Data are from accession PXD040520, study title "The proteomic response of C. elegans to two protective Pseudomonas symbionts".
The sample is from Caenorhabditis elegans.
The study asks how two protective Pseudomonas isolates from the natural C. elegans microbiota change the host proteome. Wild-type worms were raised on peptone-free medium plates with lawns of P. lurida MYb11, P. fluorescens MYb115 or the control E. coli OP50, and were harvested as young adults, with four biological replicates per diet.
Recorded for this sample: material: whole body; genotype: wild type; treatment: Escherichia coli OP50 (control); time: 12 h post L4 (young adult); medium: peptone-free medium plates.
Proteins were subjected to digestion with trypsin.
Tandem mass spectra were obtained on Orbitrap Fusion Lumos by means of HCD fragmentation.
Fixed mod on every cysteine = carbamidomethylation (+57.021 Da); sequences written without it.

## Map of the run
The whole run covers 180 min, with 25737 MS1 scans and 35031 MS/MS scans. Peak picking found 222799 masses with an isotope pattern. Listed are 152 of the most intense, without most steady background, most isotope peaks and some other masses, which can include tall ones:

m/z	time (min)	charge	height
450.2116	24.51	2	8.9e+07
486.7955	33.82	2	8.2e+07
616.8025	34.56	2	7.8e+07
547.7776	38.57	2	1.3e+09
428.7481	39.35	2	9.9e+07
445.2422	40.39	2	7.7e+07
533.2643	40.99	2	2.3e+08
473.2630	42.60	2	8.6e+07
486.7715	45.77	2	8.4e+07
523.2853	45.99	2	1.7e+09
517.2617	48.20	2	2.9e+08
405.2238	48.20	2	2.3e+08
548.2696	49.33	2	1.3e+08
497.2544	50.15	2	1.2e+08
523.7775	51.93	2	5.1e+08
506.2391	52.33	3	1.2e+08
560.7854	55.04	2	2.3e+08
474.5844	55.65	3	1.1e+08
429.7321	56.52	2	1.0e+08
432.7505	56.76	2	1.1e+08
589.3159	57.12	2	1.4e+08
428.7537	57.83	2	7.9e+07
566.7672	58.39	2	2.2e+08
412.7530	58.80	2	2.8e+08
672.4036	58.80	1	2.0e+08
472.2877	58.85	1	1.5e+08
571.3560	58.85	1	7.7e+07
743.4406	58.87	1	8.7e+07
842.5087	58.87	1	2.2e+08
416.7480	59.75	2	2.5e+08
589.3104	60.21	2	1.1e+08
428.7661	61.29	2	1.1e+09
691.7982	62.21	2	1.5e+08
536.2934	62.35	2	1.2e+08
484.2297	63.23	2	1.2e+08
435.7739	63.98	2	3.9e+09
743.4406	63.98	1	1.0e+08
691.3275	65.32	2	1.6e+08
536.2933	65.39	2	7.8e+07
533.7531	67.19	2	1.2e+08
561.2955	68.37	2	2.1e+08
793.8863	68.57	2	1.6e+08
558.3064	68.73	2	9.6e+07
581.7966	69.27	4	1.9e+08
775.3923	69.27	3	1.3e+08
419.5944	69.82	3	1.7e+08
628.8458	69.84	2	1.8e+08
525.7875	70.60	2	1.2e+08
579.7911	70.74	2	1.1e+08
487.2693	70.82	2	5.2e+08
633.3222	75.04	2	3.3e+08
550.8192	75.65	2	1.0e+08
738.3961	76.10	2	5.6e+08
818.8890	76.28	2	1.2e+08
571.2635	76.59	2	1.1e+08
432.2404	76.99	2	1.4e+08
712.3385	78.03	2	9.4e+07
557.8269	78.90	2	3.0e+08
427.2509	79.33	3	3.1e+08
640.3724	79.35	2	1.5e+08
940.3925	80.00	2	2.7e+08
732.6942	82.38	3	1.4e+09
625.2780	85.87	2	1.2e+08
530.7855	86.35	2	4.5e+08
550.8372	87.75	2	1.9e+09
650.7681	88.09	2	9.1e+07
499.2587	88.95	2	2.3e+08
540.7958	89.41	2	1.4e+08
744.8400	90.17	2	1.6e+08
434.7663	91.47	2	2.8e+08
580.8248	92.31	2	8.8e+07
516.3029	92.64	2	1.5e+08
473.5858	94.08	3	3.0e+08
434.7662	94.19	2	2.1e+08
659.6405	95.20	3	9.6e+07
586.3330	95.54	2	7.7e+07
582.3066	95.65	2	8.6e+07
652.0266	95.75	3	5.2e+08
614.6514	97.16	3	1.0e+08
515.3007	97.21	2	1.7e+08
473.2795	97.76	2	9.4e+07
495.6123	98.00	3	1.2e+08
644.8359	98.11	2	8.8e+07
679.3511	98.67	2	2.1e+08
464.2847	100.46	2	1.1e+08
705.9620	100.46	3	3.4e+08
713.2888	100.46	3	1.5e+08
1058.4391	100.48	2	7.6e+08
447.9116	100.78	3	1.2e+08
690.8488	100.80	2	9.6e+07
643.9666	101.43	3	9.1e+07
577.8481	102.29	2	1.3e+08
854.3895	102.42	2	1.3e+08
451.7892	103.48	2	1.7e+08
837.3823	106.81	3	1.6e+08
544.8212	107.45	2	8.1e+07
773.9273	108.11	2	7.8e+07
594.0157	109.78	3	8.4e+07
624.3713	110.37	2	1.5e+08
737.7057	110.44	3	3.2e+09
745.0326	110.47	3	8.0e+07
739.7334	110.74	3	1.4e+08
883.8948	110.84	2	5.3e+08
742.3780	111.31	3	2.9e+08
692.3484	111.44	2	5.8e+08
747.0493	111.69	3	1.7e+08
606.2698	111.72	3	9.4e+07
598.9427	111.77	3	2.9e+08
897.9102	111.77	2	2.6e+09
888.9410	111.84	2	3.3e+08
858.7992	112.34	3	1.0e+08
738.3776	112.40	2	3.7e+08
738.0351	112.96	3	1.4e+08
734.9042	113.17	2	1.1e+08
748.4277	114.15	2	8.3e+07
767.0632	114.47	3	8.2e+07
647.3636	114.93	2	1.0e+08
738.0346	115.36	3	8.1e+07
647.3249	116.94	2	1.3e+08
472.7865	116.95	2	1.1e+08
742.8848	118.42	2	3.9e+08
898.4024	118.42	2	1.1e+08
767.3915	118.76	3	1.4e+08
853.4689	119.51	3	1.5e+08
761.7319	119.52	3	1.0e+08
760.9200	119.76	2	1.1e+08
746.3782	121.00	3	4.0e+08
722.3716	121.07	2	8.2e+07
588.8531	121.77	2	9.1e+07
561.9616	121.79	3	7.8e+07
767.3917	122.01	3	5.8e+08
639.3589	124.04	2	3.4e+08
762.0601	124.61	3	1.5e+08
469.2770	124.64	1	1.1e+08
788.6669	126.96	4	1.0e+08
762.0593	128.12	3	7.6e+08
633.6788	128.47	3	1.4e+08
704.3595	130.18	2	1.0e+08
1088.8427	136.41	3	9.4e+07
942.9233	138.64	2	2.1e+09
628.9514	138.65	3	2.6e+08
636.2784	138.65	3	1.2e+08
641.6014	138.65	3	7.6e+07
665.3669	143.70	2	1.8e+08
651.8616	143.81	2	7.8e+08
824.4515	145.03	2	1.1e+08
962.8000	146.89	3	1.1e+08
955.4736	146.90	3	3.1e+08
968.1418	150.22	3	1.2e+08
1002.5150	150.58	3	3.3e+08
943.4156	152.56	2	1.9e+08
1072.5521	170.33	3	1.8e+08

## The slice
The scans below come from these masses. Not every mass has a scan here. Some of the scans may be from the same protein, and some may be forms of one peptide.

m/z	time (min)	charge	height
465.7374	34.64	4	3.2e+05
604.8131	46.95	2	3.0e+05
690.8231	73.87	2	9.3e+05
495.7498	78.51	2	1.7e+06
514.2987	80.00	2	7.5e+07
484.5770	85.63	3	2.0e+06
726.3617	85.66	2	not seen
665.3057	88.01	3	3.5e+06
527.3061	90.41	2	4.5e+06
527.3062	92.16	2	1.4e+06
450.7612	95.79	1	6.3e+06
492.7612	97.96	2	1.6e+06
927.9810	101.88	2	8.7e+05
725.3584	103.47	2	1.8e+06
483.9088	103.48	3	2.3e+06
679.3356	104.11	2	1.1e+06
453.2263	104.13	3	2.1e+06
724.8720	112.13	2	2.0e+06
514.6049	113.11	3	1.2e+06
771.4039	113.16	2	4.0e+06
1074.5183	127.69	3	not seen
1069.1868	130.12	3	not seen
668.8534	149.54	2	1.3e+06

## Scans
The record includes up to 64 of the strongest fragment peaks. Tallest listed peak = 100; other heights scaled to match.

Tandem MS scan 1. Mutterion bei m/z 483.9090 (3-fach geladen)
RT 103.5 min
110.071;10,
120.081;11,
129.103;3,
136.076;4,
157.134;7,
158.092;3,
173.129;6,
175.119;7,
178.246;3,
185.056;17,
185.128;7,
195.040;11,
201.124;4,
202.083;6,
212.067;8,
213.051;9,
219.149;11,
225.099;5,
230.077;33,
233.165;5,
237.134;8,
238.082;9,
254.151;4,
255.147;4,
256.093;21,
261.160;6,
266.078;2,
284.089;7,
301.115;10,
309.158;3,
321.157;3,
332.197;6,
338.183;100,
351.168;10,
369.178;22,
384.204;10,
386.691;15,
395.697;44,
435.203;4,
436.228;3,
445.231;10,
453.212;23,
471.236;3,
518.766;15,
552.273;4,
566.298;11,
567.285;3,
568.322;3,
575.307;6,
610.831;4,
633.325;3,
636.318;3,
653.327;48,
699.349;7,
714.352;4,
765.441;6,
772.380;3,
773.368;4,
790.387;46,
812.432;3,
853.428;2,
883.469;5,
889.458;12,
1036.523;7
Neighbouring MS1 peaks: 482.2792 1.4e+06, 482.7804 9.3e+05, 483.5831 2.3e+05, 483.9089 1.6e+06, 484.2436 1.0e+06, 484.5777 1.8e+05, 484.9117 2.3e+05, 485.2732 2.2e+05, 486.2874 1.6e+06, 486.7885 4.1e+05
Matches:
* DNALFVHSLDYR - 0.99
Source protein: Putative endoplasmic reticulum metallopeptidase 1-A (B0495.7, Q09216)
Ion assignments: 110.07 [immonium H], 120.08 [immonium F], 136.08 [immonium Y], 157.13 [int AL-CO], 158.09 [y1-NH3+], 173.13 [int SL-CO], 175.12 [y1+], 185.13 [int AL], 201.12 [int SL], 202.08 [a2+], 212.07 [b2-H2O+], 213.05 [b2-NH3+], 225.10 [int HS], 230.08 [b2+], 233.17 [int LF-CO], 237.13 [int VH], 261.16 [int LF], 284.09 [b3-NH3+], 301.12 [b3+], 321.16 [y2-NH3+], 332.20 [int ALF], 338.18 [y2+], 384.20 [int FVH], 386.69 [y6-H2O++], 395.70 [y6++], 435.20 [y3-H2O+], 436.23 [y7-H2O++], 445.23 [y7++], 453.21 [y3+], 471.24 [int FVHS], 518.77 [y8++], 566.30 [y4+], 575.31 [y9++], 610.83 [y10++], 653.33 [y5+], 772.38 [y6-H2O+], 790.39 [y6+], 889.46 [y7+], 1036.52 [y8+]

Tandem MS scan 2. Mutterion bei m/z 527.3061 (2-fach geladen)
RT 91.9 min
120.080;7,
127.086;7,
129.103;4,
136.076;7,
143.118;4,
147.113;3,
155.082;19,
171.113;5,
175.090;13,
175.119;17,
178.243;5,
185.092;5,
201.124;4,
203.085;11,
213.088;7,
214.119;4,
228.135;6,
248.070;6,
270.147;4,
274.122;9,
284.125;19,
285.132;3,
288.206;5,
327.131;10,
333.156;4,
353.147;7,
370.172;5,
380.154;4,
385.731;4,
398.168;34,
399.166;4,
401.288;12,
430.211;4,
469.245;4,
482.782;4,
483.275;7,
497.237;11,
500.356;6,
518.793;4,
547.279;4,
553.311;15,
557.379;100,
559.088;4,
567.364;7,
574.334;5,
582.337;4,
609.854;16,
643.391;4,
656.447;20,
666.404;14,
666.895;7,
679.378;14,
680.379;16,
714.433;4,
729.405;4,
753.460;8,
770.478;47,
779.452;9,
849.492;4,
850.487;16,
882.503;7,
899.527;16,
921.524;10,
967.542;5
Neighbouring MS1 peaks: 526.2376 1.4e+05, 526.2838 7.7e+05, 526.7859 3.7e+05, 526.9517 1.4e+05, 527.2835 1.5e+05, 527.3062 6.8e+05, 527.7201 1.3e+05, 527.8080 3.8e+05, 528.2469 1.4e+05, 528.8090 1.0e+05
Matches:
* [Delta:H(2)C(2)]-AGENVLAVVR - 0.85
Source protein: Putative endoplasmic reticulum metallopeptidase 1-A (B0495.7, Q09216)
Ion assignments: 127.09 [a2+], 143.12 [int AV-CO], 155.08 [b2+], 171.11 [int AV], 175.12 [y1+], 214.12 [int NV], 284.13 [b3+], 370.17 [a4+], 380.15 [b4-H2O+], 398.17 [b4+], 469.25 [a5+], 497.24 [b5+], 518.79 [p-NH3++], 557.38 [y5+], 656.45 [y6+], 753.46 [y7-NH3+], 882.50 [y8-NH3+], 899.53 [y8+]

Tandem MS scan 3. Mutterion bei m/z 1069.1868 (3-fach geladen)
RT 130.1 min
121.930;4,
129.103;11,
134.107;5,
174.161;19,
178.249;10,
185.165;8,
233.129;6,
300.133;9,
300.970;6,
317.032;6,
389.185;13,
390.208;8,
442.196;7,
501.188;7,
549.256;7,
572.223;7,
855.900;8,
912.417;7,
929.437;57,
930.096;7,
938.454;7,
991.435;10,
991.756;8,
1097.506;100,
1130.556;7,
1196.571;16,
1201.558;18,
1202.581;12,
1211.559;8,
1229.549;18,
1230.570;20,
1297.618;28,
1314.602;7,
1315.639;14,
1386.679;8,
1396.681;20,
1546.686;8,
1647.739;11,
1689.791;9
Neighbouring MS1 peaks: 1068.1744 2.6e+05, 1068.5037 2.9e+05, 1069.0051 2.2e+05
Matches:
* MKETAESYLGTTVNNAVVTVPAYFNDSQR - 0.90
Source protein: Heat shock protein hsp-6 (hsp-6, P11141)
Ion assignments: 389.19 [b3+], 390.21 [y3+], 549.26 [y9++], 855.90 [b16++], 1097.51 [y9+], 1130.56 [b22-NH3++], 1196.57 [y10+], 1211.56 [b11+], 1297.62 [y11+], 1396.68 [y12+]

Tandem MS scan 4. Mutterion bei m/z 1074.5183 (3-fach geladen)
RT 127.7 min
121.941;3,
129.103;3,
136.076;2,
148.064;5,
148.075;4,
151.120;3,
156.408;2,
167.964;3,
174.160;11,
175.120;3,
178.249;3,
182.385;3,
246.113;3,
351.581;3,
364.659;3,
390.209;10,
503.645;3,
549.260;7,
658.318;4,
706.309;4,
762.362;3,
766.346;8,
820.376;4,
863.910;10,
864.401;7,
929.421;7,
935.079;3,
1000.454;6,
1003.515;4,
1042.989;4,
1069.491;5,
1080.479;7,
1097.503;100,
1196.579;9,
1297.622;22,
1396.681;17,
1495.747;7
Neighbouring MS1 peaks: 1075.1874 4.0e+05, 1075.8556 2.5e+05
Against scan 3, the neutral mass is about 15.99 Da heavier. Recurring here: that scan's y3+, y9+, y9++, y10+, y11+ and y12+. Shifted by that mass, divided by the ion's charge: that scan's b16++ to 863.91.
Matches:
* M[Oxidation]KETAESYLGTTVNNAVVTVPAYFNDSQR - 0.90
Source protein: Heat shock protein hsp-6 (hsp-6, P11141)
Ion assignments: 136.08 [immonium Y], 175.12 [y1+], 390.21 [y3+], 549.26 [y9++], 706.31 [b6+], 762.36 [b14-H2O++], 766.35 [y6+], 863.91 [b16++], 929.42 [y7+], 1000.45 [y8+], 1069.49 [b9+], 1080.48 [y9-NH3+], 1097.50 [y9+], 1196.58 [y10+], 1297.62 [y11+], 1396.68 [y12+], 1495.75 [y13+]

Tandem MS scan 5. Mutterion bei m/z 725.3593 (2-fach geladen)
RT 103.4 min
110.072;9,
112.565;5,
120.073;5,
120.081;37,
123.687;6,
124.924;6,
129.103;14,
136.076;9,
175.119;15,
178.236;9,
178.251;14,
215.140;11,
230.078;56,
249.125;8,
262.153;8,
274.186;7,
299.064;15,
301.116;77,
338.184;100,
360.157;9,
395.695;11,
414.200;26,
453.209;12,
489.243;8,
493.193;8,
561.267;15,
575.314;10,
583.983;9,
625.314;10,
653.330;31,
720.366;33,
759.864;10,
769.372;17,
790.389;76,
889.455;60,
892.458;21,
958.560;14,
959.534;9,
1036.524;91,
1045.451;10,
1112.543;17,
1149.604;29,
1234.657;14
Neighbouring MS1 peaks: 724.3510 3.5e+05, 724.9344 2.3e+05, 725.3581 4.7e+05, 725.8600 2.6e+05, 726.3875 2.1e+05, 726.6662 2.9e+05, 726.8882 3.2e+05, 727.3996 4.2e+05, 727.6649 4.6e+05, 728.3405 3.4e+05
The same neutral mass as scan 1, at another charge and at about the same time. Recurring here: that scan's y2+, y3+, y5+, y6+, y6++, y7+, y8+ and y9++.
Matches:
* DNALFVHSLDYR - 0.99
Source protein: Putative endoplasmic reticulum metallopeptidase 1-A (B0495.7, Q09216)
Ion assignments: 110.07 [immonium H], 120.08 [immonium F], 136.08 [immonium Y], 175.12 [y1+], 230.08 [b2+], 301.12 [b3+], 338.18 [y2+], 395.70 [y6++], 414.20 [b4+], 453.21 [y3+], 561.27 [b5+], 575.31 [y9++], 653.33 [y5+], 790.39 [y6+], 889.46 [y7+], 1036.52 [y8+], 1112.54 [b10+], 1149.60 [y9+]

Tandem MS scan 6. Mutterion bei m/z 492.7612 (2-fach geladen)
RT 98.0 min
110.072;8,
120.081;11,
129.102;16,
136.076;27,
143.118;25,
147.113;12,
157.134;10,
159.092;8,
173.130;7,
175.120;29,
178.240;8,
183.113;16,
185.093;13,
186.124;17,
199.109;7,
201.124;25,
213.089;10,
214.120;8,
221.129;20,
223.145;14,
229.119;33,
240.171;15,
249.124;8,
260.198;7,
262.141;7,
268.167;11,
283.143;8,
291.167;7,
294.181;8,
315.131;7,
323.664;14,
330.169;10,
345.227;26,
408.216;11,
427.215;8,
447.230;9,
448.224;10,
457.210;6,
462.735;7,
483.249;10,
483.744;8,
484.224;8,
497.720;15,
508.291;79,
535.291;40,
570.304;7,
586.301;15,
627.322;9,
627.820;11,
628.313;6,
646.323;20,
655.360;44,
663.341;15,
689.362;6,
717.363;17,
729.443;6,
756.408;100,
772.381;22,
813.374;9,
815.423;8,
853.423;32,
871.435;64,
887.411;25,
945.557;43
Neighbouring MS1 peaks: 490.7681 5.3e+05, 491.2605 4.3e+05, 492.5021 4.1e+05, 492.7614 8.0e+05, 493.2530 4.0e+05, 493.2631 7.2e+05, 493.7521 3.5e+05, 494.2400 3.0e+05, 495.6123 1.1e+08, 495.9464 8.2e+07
Matches:
* LDTFYGLR - 0.99
Source protein: Probable methionine synthase (metr-1, Q09582)
Ion assignments: 120.08 [immonium F], 136.08 [immonium Y], 175.12 [y1+], 201.12 [a2+], 221.13 [int TF-CO], 229.12 [b2+], 249.12 [int TF], 330.17 [b3+], 345.23 [y3+], 427.22 [y7-H2O++], 508.29 [y4+], 655.36 [y5+], 756.41 [y6+], 853.42 [y7-H2O+], 871.44 [y7+]

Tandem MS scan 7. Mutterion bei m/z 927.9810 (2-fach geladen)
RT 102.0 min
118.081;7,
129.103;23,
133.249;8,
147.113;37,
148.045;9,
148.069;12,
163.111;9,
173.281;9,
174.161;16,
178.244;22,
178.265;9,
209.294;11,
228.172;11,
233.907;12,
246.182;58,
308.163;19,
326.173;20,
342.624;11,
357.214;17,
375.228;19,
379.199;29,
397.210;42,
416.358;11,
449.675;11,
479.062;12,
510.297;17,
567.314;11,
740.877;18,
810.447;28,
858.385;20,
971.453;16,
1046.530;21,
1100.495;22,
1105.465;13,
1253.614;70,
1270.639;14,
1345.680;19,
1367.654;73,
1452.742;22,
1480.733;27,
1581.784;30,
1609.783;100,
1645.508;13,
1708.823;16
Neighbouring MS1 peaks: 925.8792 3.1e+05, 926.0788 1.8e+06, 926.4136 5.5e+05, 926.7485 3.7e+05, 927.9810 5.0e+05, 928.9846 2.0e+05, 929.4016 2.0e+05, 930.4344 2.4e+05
Matches:
* [Gln->pyro-Glu]-QLTALGSRPSGSDNLEVK - 0.99
Source protein: Putative endoplasmic reticulum metallopeptidase 1-A (B0495.7, Q09216)
Ion assignments: 129.10 [y1-H2O+], 147.11 [y1+], 228.17 [y2-H2O+], 246.18 [y2+], 308.16 [b3-H2O+], 326.17 [b3+], 357.21 [y3-H2O+], 375.23 [y3+], 379.20 [b4-H2O+], 397.21 [b4+], 510.30 [b5+], 567.31 [b6+], 740.88 [b15++], 810.45 [b8+], 1253.61 [b13+], 1270.64 [y12-H2O+], 1345.68 [y13+], 1367.65 [b14+], 1452.74 [a15+], 1480.73 [b15+], 1581.78 [a16+], 1609.78 [b16+], 1708.82 [b17+]

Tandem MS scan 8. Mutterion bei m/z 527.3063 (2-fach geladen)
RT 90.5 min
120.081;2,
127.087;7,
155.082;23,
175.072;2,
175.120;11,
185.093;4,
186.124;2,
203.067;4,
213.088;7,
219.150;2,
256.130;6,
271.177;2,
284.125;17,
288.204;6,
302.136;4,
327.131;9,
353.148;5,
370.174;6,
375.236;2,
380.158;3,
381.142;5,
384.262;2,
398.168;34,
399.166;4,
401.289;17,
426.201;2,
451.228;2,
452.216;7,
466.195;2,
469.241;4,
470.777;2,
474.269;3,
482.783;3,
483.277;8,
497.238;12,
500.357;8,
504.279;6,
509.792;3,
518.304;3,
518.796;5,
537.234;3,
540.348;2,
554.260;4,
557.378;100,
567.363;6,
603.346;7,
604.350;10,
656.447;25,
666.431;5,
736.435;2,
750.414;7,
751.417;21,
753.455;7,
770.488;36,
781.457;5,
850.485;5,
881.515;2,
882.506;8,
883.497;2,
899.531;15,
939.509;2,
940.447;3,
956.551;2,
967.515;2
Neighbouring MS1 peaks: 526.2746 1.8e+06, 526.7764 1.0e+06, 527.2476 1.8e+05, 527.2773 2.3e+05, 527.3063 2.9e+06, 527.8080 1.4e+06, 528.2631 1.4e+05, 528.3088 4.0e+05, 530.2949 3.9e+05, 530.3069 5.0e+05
Same precursor as scan 2. Recurring here: scan 2's b2+, b3+, b4+, b5+, y1+, y5+, y6+ and y8+.
Matches:
* [Delta:H(2)C(2)]-AGENVLAVVR - 0.85
Source protein: Putative endoplasmic reticulum metallopeptidase 1-A (B0495.7, Q09216)
Ion assignments: 127.09 [a2+], 155.08 [b2+], 175.12 [y1+], 256.13 [a3+], 284.13 [b3+], 370.17 [a4+], 380.16 [b4-H2O+], 381.14 [b4-NH3+], 398.17 [b4+], 469.24 [a5+], 497.24 [b5+], 518.30 [p-H2O++], 518.80 [p-NH3++], 540.35 [y5-NH3+], 557.38 [y5+], 656.45 [y6+], 770.49 [y7+], 881.52 [y8-H2O+], 882.51 [y8-NH3+], 899.53 [y8+], 956.55 [y9+]

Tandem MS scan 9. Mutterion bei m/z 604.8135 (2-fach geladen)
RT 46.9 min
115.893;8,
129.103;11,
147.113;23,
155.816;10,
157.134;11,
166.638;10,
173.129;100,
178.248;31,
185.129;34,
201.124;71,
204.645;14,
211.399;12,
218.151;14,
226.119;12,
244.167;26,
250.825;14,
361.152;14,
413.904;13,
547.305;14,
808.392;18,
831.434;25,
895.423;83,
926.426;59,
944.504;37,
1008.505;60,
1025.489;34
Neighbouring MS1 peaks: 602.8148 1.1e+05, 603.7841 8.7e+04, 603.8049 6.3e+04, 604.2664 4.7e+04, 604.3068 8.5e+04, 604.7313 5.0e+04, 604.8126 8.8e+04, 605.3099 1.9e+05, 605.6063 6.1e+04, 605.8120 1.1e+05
Matches:
* TVISNM[Oxidation]SEIAK - 0.99
Source protein: Eukaryotic translation initiation factor 5 (C37C3.2, Q22918)
Ion assignments: 129.10 [y1-H2O+], 147.11 [y1+], 157.13 [int IA-CO], 173.13 [a2+], 185.13 [int IA], 201.12 [b2+], 218.15 [y2+], 547.31 [y5+], 808.39 [y7+], 895.42 [y8+], 944.50 [y9-CH4SO+], 1008.51 [y9+]

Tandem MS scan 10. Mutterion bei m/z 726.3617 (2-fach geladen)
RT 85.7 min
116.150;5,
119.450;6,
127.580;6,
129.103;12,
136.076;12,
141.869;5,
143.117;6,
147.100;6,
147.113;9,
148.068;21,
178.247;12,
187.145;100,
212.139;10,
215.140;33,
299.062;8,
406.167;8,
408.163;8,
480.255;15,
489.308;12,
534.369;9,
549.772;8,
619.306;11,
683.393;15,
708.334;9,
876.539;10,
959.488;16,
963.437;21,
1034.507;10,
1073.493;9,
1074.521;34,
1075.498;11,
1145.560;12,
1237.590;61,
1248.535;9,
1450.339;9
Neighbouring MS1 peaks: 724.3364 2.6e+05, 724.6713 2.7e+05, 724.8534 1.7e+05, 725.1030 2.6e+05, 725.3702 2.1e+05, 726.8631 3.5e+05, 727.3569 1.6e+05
Matches:
* TIYDFEGHLTQK - 0.99
Source protein: Putative endoplasmic reticulum metallopeptidase 1-A (B0495.7, Q09216)
Ion assignments: 129.10 [y1-H2O+], 136.08 [immonium Y], 147.11 [y1+], 187.15 [a2+], 215.14 [b2+], 480.26 [y8++], 489.31 [y4+], 619.31 [y10++], 683.39 [y6+], 959.49 [y8+], 963.44 [b8+], 1074.52 [y9+], 1237.59 [y10+]

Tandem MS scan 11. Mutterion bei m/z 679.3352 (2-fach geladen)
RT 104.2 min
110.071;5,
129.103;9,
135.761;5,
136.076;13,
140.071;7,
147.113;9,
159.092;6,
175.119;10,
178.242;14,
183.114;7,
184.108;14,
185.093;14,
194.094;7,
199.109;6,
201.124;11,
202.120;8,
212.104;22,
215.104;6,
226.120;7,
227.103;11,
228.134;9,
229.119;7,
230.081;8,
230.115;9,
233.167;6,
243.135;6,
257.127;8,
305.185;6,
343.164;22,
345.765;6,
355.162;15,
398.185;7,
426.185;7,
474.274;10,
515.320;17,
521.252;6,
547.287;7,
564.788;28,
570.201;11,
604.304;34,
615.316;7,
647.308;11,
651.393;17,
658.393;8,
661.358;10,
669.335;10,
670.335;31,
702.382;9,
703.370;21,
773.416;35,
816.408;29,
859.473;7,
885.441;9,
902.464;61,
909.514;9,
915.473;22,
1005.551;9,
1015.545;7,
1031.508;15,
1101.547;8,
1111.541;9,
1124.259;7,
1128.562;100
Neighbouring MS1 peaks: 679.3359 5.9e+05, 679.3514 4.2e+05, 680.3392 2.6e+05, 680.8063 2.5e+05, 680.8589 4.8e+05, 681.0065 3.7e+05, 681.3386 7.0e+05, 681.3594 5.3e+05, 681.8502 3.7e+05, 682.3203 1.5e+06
Matches:
* QTPEQAVGWWR - 0.99
Source protein: Putative endoplasmic reticulum metallopeptidase 1-A (B0495.7, Q09216)
Ion assignments: 159.09 [immonium W], 175.12 [y1+], 199.11 [int TP], 202.12 [a2+], 212.10 [b2-H2O+], 227.10 [int PE], 228.13 [int AVG], 230.12 [b2+], 355.16 [int PEQ], 547.29 [y3+], 564.79 [y9++], 604.30 [y4+], 615.32 [y10++], 670.34 [p-H2O++], 703.37 [y5+], 885.44 [y7-NH3+], 902.46 [y7+], 1031.51 [y8+], 1111.54 [y9-NH3+], 1128.56 [y9+]

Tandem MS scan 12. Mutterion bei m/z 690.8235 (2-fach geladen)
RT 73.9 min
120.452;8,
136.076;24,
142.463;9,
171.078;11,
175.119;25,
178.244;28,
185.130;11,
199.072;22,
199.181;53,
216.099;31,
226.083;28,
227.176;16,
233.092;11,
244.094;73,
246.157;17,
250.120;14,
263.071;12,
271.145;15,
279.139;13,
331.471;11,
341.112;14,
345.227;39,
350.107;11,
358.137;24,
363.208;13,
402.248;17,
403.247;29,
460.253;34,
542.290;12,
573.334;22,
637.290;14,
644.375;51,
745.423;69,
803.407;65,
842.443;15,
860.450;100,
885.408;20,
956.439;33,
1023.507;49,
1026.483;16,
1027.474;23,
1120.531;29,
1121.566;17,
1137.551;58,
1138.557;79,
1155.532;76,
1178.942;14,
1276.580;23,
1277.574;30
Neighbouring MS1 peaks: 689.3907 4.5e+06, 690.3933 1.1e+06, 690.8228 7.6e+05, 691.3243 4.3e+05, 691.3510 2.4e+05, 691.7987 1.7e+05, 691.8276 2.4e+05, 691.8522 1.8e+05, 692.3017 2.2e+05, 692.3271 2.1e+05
Matches:
* NENYDTAIDVAR - 0.99
Source protein: Probable methionine synthase (metr-1, Q09582)
Ion assignments: 136.08 [immonium Y], 175.12 [y1+], 185.13 [int AI], 216.10 [a2+], 226.08 [b2-H2O+], 244.09 [b2+], 246.16 [y2+], 341.11 [b3-NH3+], 345.23 [y3+], 358.14 [b3+], 460.25 [y4+], 573.33 [y5+], 644.38 [y6+], 745.42 [y7+], 842.44 [y8-H2O+], 860.45 [y8+], 1023.51 [y9+], 1120.53 [y10-NH3+], 1137.55 [y10+], 1138.56 [y10+ iso1]

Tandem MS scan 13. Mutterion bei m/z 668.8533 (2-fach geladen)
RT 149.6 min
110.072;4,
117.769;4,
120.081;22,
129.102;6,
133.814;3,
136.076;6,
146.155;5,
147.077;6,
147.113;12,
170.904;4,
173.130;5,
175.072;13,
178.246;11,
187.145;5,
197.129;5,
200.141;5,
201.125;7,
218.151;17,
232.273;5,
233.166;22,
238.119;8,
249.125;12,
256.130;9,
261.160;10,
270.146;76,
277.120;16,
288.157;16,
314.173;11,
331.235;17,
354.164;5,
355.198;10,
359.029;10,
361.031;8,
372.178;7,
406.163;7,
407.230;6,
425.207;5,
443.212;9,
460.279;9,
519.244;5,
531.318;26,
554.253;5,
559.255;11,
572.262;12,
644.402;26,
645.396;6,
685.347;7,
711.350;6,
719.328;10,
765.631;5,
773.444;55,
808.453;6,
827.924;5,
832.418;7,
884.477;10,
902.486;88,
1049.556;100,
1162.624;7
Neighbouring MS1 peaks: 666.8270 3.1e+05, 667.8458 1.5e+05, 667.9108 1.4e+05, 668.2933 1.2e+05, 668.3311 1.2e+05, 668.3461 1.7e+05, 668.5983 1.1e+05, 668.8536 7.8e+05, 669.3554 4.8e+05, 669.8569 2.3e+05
Matches:
* SSLFEELAEIAK - 0.99
Source protein: Probable methionine synthase (metr-1, Q09582)
Ion assignments: 120.08 [immonium F], 129.10 [y1-H2O+], 147.08 [a2+], 147.11 [y1+], 175.07 [b2+], 200.14 [y2-H2O+], 201.13 [y2-NH3+], 218.15 [y2+], 233.17 [int LF-CO], 249.13 [int FE-CO], 261.16 [int LF], 270.15 [b3-H2O+], 277.12 [int FE], 288.16 [b3+], 314.17 [int ELA], 331.24 [y3+], 372.18 [int EEL], 406.16 [int FEE], 443.21 [int EELA], 460.28 [y4+], 519.24 [int LFEE], 531.32 [y5+], 644.40 [y6+], 773.44 [y7+], 884.48 [y8-H2O+], 902.49 [y8+], 1049.56 [y9+]

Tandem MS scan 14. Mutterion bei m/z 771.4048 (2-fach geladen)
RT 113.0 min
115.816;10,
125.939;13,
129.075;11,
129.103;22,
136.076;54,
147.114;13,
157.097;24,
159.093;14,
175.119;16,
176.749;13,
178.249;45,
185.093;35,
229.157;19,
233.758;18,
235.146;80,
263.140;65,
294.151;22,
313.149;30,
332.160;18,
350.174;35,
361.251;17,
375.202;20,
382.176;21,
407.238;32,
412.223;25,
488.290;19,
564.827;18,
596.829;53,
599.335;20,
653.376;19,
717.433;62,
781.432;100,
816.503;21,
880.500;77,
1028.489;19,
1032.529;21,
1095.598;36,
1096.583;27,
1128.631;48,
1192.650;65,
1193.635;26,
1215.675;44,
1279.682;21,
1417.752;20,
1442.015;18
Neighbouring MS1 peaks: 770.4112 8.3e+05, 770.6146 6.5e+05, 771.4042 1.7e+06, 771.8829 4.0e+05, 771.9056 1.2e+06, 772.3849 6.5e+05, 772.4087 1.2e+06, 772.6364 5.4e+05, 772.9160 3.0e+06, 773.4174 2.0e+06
Matches:
* VYSPSQVGAFVLM[Oxidation]K - 0.99
Source protein: Heat shock protein hsp-6 (hsp-6, P11141)
Ion assignments: 129.10 [y1-H2O+], 136.08 [immonium Y], 147.11 [y1+], 157.10 [int VG], 185.09 [int SP], 235.15 [a2+], 263.14 [b2+], 294.15 [y2+], 332.16 [b3-H2O+], 350.17 [b3+], 407.24 [y3+], 412.22 [int PSQV], 564.83 [y11-CH4SO++], 596.83 [y11++], 653.38 [y5+], 717.43 [y7-CH4SO+], 781.43 [y7+], 816.50 [y8-CH4SO+], 880.50 [y8+], 1095.60 [y10+], 1192.65 [y11+], 1279.68 [y12+]

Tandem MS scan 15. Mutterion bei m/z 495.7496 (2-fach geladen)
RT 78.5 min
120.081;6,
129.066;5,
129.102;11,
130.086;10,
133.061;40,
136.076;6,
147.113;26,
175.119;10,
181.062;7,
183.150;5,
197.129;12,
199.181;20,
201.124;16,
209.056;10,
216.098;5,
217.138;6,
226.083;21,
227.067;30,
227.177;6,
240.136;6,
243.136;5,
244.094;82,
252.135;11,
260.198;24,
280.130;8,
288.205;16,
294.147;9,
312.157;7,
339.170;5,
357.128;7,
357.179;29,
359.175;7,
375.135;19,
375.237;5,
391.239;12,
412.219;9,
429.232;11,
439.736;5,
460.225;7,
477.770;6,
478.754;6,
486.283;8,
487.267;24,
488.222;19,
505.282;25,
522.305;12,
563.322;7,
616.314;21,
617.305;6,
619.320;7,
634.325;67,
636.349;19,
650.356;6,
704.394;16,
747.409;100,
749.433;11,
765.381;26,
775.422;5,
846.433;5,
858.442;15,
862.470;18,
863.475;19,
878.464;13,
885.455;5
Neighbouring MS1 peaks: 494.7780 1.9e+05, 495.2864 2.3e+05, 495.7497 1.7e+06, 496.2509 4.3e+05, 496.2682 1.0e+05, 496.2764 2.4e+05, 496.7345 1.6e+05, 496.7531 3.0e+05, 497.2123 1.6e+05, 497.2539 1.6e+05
Matches:
* DQIENMIK - 0.99
Source protein: Heat shock protein hsp-6 (hsp-6, P11141)
Ion assignments: 129.10 [y1-H2O+], 130.09 [y1-NH3+], 147.11 [y1+], 216.10 [a2+], 226.08 [b2-H2O+], 227.07 [b2-NH3+], 243.14 [int IE], 244.09 [b2+], 260.20 [y2+], 339.17 [b3-H2O+], 357.18 [b3+], 359.18 [int NMI], 375.14 [int ENM], 391.24 [y3+], 429.23 [y7-H2O++], 488.22 [int IENM], 505.28 [y4+], 616.31 [y5-H2O+], 634.33 [y5+], 747.41 [y6+], 858.44 [y7-NH3+]

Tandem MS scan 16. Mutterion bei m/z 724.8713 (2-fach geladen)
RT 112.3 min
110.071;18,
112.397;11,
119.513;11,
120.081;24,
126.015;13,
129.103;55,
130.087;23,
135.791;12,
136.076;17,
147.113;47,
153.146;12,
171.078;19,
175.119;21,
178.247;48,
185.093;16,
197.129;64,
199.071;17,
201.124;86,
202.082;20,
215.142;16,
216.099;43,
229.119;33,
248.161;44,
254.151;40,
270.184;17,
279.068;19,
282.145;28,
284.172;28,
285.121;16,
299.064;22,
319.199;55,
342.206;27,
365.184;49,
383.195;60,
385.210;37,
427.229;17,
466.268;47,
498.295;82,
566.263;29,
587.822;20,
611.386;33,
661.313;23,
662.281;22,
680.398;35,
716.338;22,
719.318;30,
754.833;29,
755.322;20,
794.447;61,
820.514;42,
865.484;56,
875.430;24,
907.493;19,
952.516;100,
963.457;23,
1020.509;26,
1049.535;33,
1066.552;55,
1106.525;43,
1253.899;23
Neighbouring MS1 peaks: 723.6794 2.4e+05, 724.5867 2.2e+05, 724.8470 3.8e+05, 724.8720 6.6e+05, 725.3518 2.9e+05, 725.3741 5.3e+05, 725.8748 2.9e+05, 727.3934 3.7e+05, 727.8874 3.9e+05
Matches:
* [Gln->pyro-Glu]-QAVTNSANTLFATK - 0.99
Source protein: Heat shock protein hsp-6 (hsp-6, P11141)
Ion assignments: 120.08 [immonium F], 129.10 [y1-H2O+], 130.09 [y1-NH3+], 147.11 [y1+], 248.16 [y2+], 254.15 [a3+], 282.15 [b3+], 319.20 [y3+], 365.18 [b4-H2O+], 383.20 [b4+], 466.27 [y4+], 566.26 [b6-H2O+], 680.40 [y6+], 794.45 [y7+], 865.48 [y8+], 952.52 [y9+], 1049.54 [y10-NH3+], 1066.55 [y10+]

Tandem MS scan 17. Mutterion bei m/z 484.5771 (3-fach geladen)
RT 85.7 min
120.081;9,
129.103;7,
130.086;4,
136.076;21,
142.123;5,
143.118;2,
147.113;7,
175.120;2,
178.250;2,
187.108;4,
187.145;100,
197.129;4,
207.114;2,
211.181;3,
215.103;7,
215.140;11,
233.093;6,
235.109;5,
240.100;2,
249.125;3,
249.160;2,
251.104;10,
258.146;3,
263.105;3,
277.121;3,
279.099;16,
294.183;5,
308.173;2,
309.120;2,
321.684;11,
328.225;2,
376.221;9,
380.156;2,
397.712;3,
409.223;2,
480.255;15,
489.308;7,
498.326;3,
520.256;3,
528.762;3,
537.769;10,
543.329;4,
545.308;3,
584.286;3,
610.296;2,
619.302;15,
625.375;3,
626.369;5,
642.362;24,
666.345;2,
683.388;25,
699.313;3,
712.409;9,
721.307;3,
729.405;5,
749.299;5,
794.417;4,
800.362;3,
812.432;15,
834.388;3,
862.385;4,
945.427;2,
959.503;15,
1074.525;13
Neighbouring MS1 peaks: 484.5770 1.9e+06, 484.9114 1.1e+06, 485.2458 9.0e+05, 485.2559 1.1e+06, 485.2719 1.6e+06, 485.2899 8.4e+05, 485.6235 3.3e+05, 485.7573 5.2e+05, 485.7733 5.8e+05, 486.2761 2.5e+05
Same neutral mass as scan 10, at another charge and at about the same time. Shared peaks include that scan's b2+, y1+, y4+, y6+, y8+, y8++, y9+ and y10++.
Matches:
* TIYDFEGHLTQK - 0.99
Source protein: Putative endoplasmic reticulum metallopeptidase 1-A (B0495.7, Q09216)
Ion assignments: 120.08 [immonium F], 129.10 [y1-H2O+], 130.09 [y1-NH3+], 136.08 [immonium Y], 147.11 [y1+], 187.15 [a2+], 197.13 [b2-H2O+], 215.14 [b2+], 235.11 [int DF-CO], 249.13 [int FE-CO], 251.10 [int YD-CO], 258.15 [y2-NH3+], 263.11 [int DF], 277.12 [int FE], 279.10 [int YD], 308.17 [int GHL], 376.22 [y3+], 397.71 [y7-H2O++], 409.22 [int GHLT], 480.26 [y8++], 489.31 [y4+], 528.76 [y9-H2O++], 537.77 [y9++], 610.30 [y10-H2O++], 619.30 [y10++], 626.37 [y5+], 683.39 [y6+], 794.42 [y7-H2O+], 812.43 [y7+], 945.43 [b8-H2O+], 959.50 [y8+], 1074.53 [y9+]

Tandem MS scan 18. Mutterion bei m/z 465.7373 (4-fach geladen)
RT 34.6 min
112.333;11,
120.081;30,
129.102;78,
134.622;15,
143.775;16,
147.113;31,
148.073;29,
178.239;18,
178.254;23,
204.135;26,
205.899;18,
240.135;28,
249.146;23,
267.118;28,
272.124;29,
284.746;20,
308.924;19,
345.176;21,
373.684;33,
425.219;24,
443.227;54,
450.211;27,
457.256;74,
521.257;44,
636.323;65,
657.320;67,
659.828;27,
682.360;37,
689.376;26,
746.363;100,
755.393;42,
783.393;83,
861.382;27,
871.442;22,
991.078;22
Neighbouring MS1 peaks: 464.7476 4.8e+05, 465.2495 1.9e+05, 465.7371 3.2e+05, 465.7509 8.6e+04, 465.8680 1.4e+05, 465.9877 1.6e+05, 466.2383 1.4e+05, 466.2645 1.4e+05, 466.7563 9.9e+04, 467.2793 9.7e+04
Matches:
* KEQGVDLTKDPQAM[Oxidation]QR - 0.99
Source protein: Heat shock protein hsp-6 (hsp-6, P11141)
Ion assignments: 240.14 [b2-H2O+], 272.12 [int GVD], 345.18 [int TKD], 373.68 [y6++], 425.22 [b4-H2O+], 443.23 [b4+], 450.21 [y3+], 521.26 [y4+], 657.32 [b6+], 659.83 [y11++], 682.36 [y6-CH4SO+], 746.36 [y6+], 861.38 [y7+], 871.44 [b8+]

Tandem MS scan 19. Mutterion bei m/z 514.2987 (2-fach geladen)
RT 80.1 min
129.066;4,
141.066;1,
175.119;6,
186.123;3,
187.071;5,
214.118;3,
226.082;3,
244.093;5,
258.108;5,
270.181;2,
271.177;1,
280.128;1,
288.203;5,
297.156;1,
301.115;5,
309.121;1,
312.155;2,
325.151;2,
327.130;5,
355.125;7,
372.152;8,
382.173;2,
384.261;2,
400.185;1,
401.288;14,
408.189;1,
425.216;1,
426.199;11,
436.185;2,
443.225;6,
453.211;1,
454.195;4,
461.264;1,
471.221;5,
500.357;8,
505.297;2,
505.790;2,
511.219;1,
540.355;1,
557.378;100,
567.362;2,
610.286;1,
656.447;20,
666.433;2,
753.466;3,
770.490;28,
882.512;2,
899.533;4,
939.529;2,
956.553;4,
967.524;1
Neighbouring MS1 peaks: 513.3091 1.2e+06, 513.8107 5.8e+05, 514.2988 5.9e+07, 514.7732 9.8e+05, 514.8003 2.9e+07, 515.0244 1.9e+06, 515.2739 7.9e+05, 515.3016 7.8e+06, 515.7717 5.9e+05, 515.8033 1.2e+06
Relative to scan 2, this peptide measures about 26.01 Da lighter. Shared peaks include scan 2's y1+, y5+, y6+ and y8+. Moved by the same mass: that scan's b2+ to 129.07, b3+ to 258.11, b4+ to 372.15, b5+ to 471.22.
Matches:
* AGENVLAVVR - 0.99
Source protein: Putative endoplasmic reticulum metallopeptidase 1-A (B0495.7, Q09216)
Ion assignments: 129.07 [b2+], 175.12 [y1+], 186.12 [int NV-CO], 187.07 [int GE], 214.12 [int NV], 226.08 [int EN-H2O], 244.09 [int EN], 258.11 [b3+], 270.18 [int AVV], 301.12 [int GEN], 355.13 [b4-NH3+], 372.15 [b4+], 400.19 [int GENV], 443.23 [a5+], 453.21 [b5-H2O+], 454.20 [b5-NH3+], 471.22 [b5+], 505.30 [p-H2O++], 505.79 [p-NH3++], 540.36 [y5-NH3+], 557.38 [y5+], 656.45 [y6+], 753.47 [y7-NH3+], 770.49 [y7+], 882.51 [y8-NH3+], 899.53 [y8+], 939.53 [y9-NH3+], 956.55 [y9+]

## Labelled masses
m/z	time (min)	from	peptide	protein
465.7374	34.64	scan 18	KEQGVDLTKDPQAM[Oxidation]QR	hsp-6
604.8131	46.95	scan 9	TVISNM[Oxidation]SEIAK	C37C3.2
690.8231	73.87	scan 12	NENYDTAIDVAR	metr-1
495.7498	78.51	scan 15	DQIENMIK	hsp-6
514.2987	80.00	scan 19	AGENVLAVVR	B0495.7
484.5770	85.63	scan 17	TIYDFEGHLTQK	B0495.7
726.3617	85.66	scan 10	TIYDFEGHLTQK	B0495.7
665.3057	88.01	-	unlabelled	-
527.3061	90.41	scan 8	[Delta:H(2)C(2)]-AGENVLAVVR	B0495.7
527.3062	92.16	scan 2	[Delta:H(2)C(2)]-AGENVLAVVR	B0495.7
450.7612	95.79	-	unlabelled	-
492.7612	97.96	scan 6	LDTFYGLR	metr-1
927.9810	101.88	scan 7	[Gln->pyro-Glu]-QLTALGSRPSGSDNLEVK	B0495.7
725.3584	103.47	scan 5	DNALFVHSLDYR	B0495.7
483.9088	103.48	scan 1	DNALFVHSLDYR	B0495.7
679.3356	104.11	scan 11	QTPEQAVGWWR	B0495.7
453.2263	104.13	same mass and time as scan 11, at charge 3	QTPEQAVGWWR	B0495.7
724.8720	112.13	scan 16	[Gln->pyro-Glu]-QAVTNSANTLFATK	hsp-6
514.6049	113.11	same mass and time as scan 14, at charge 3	VYSPSQVGAFVLM[Oxidation]K	hsp-6
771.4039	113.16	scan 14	VYSPSQVGAFVLM[Oxidation]K	hsp-6
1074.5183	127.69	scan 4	M[Oxidation]KETAESYLGTTVNNAVVTVPAYFNDSQR	hsp-6
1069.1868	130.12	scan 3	MKETAESYLGTTVNNAVVTVPAYFNDSQR	hsp-6
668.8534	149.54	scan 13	SSLFEELAEIAK	metr-1

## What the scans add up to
- Scans 1, 2, 5, 7, 8, 10, 11, 17 and 19: 5 peptides of Putative endoplasmic reticulum metallopeptidase 1-A (B0495.7, Q09216). These scans cover residues 84-101, 340-349, 661-684 and 868-878 of its 895 residues.
- Scans 3, 4, 14, 15, 16 and 18: 5 peptides of Heat shock protein hsp-6 (hsp-6, P11141). These scans cover residues 86-99, 138-180, 271-286 and 535-542 of its 657 residues.
- Scans 6, 12 and 13: 3 peptides of Probable methionine synthase (metr-1, Q09582). These scans cover residues 4-15, 381-392 and 1044-1051 of its 1249 residues.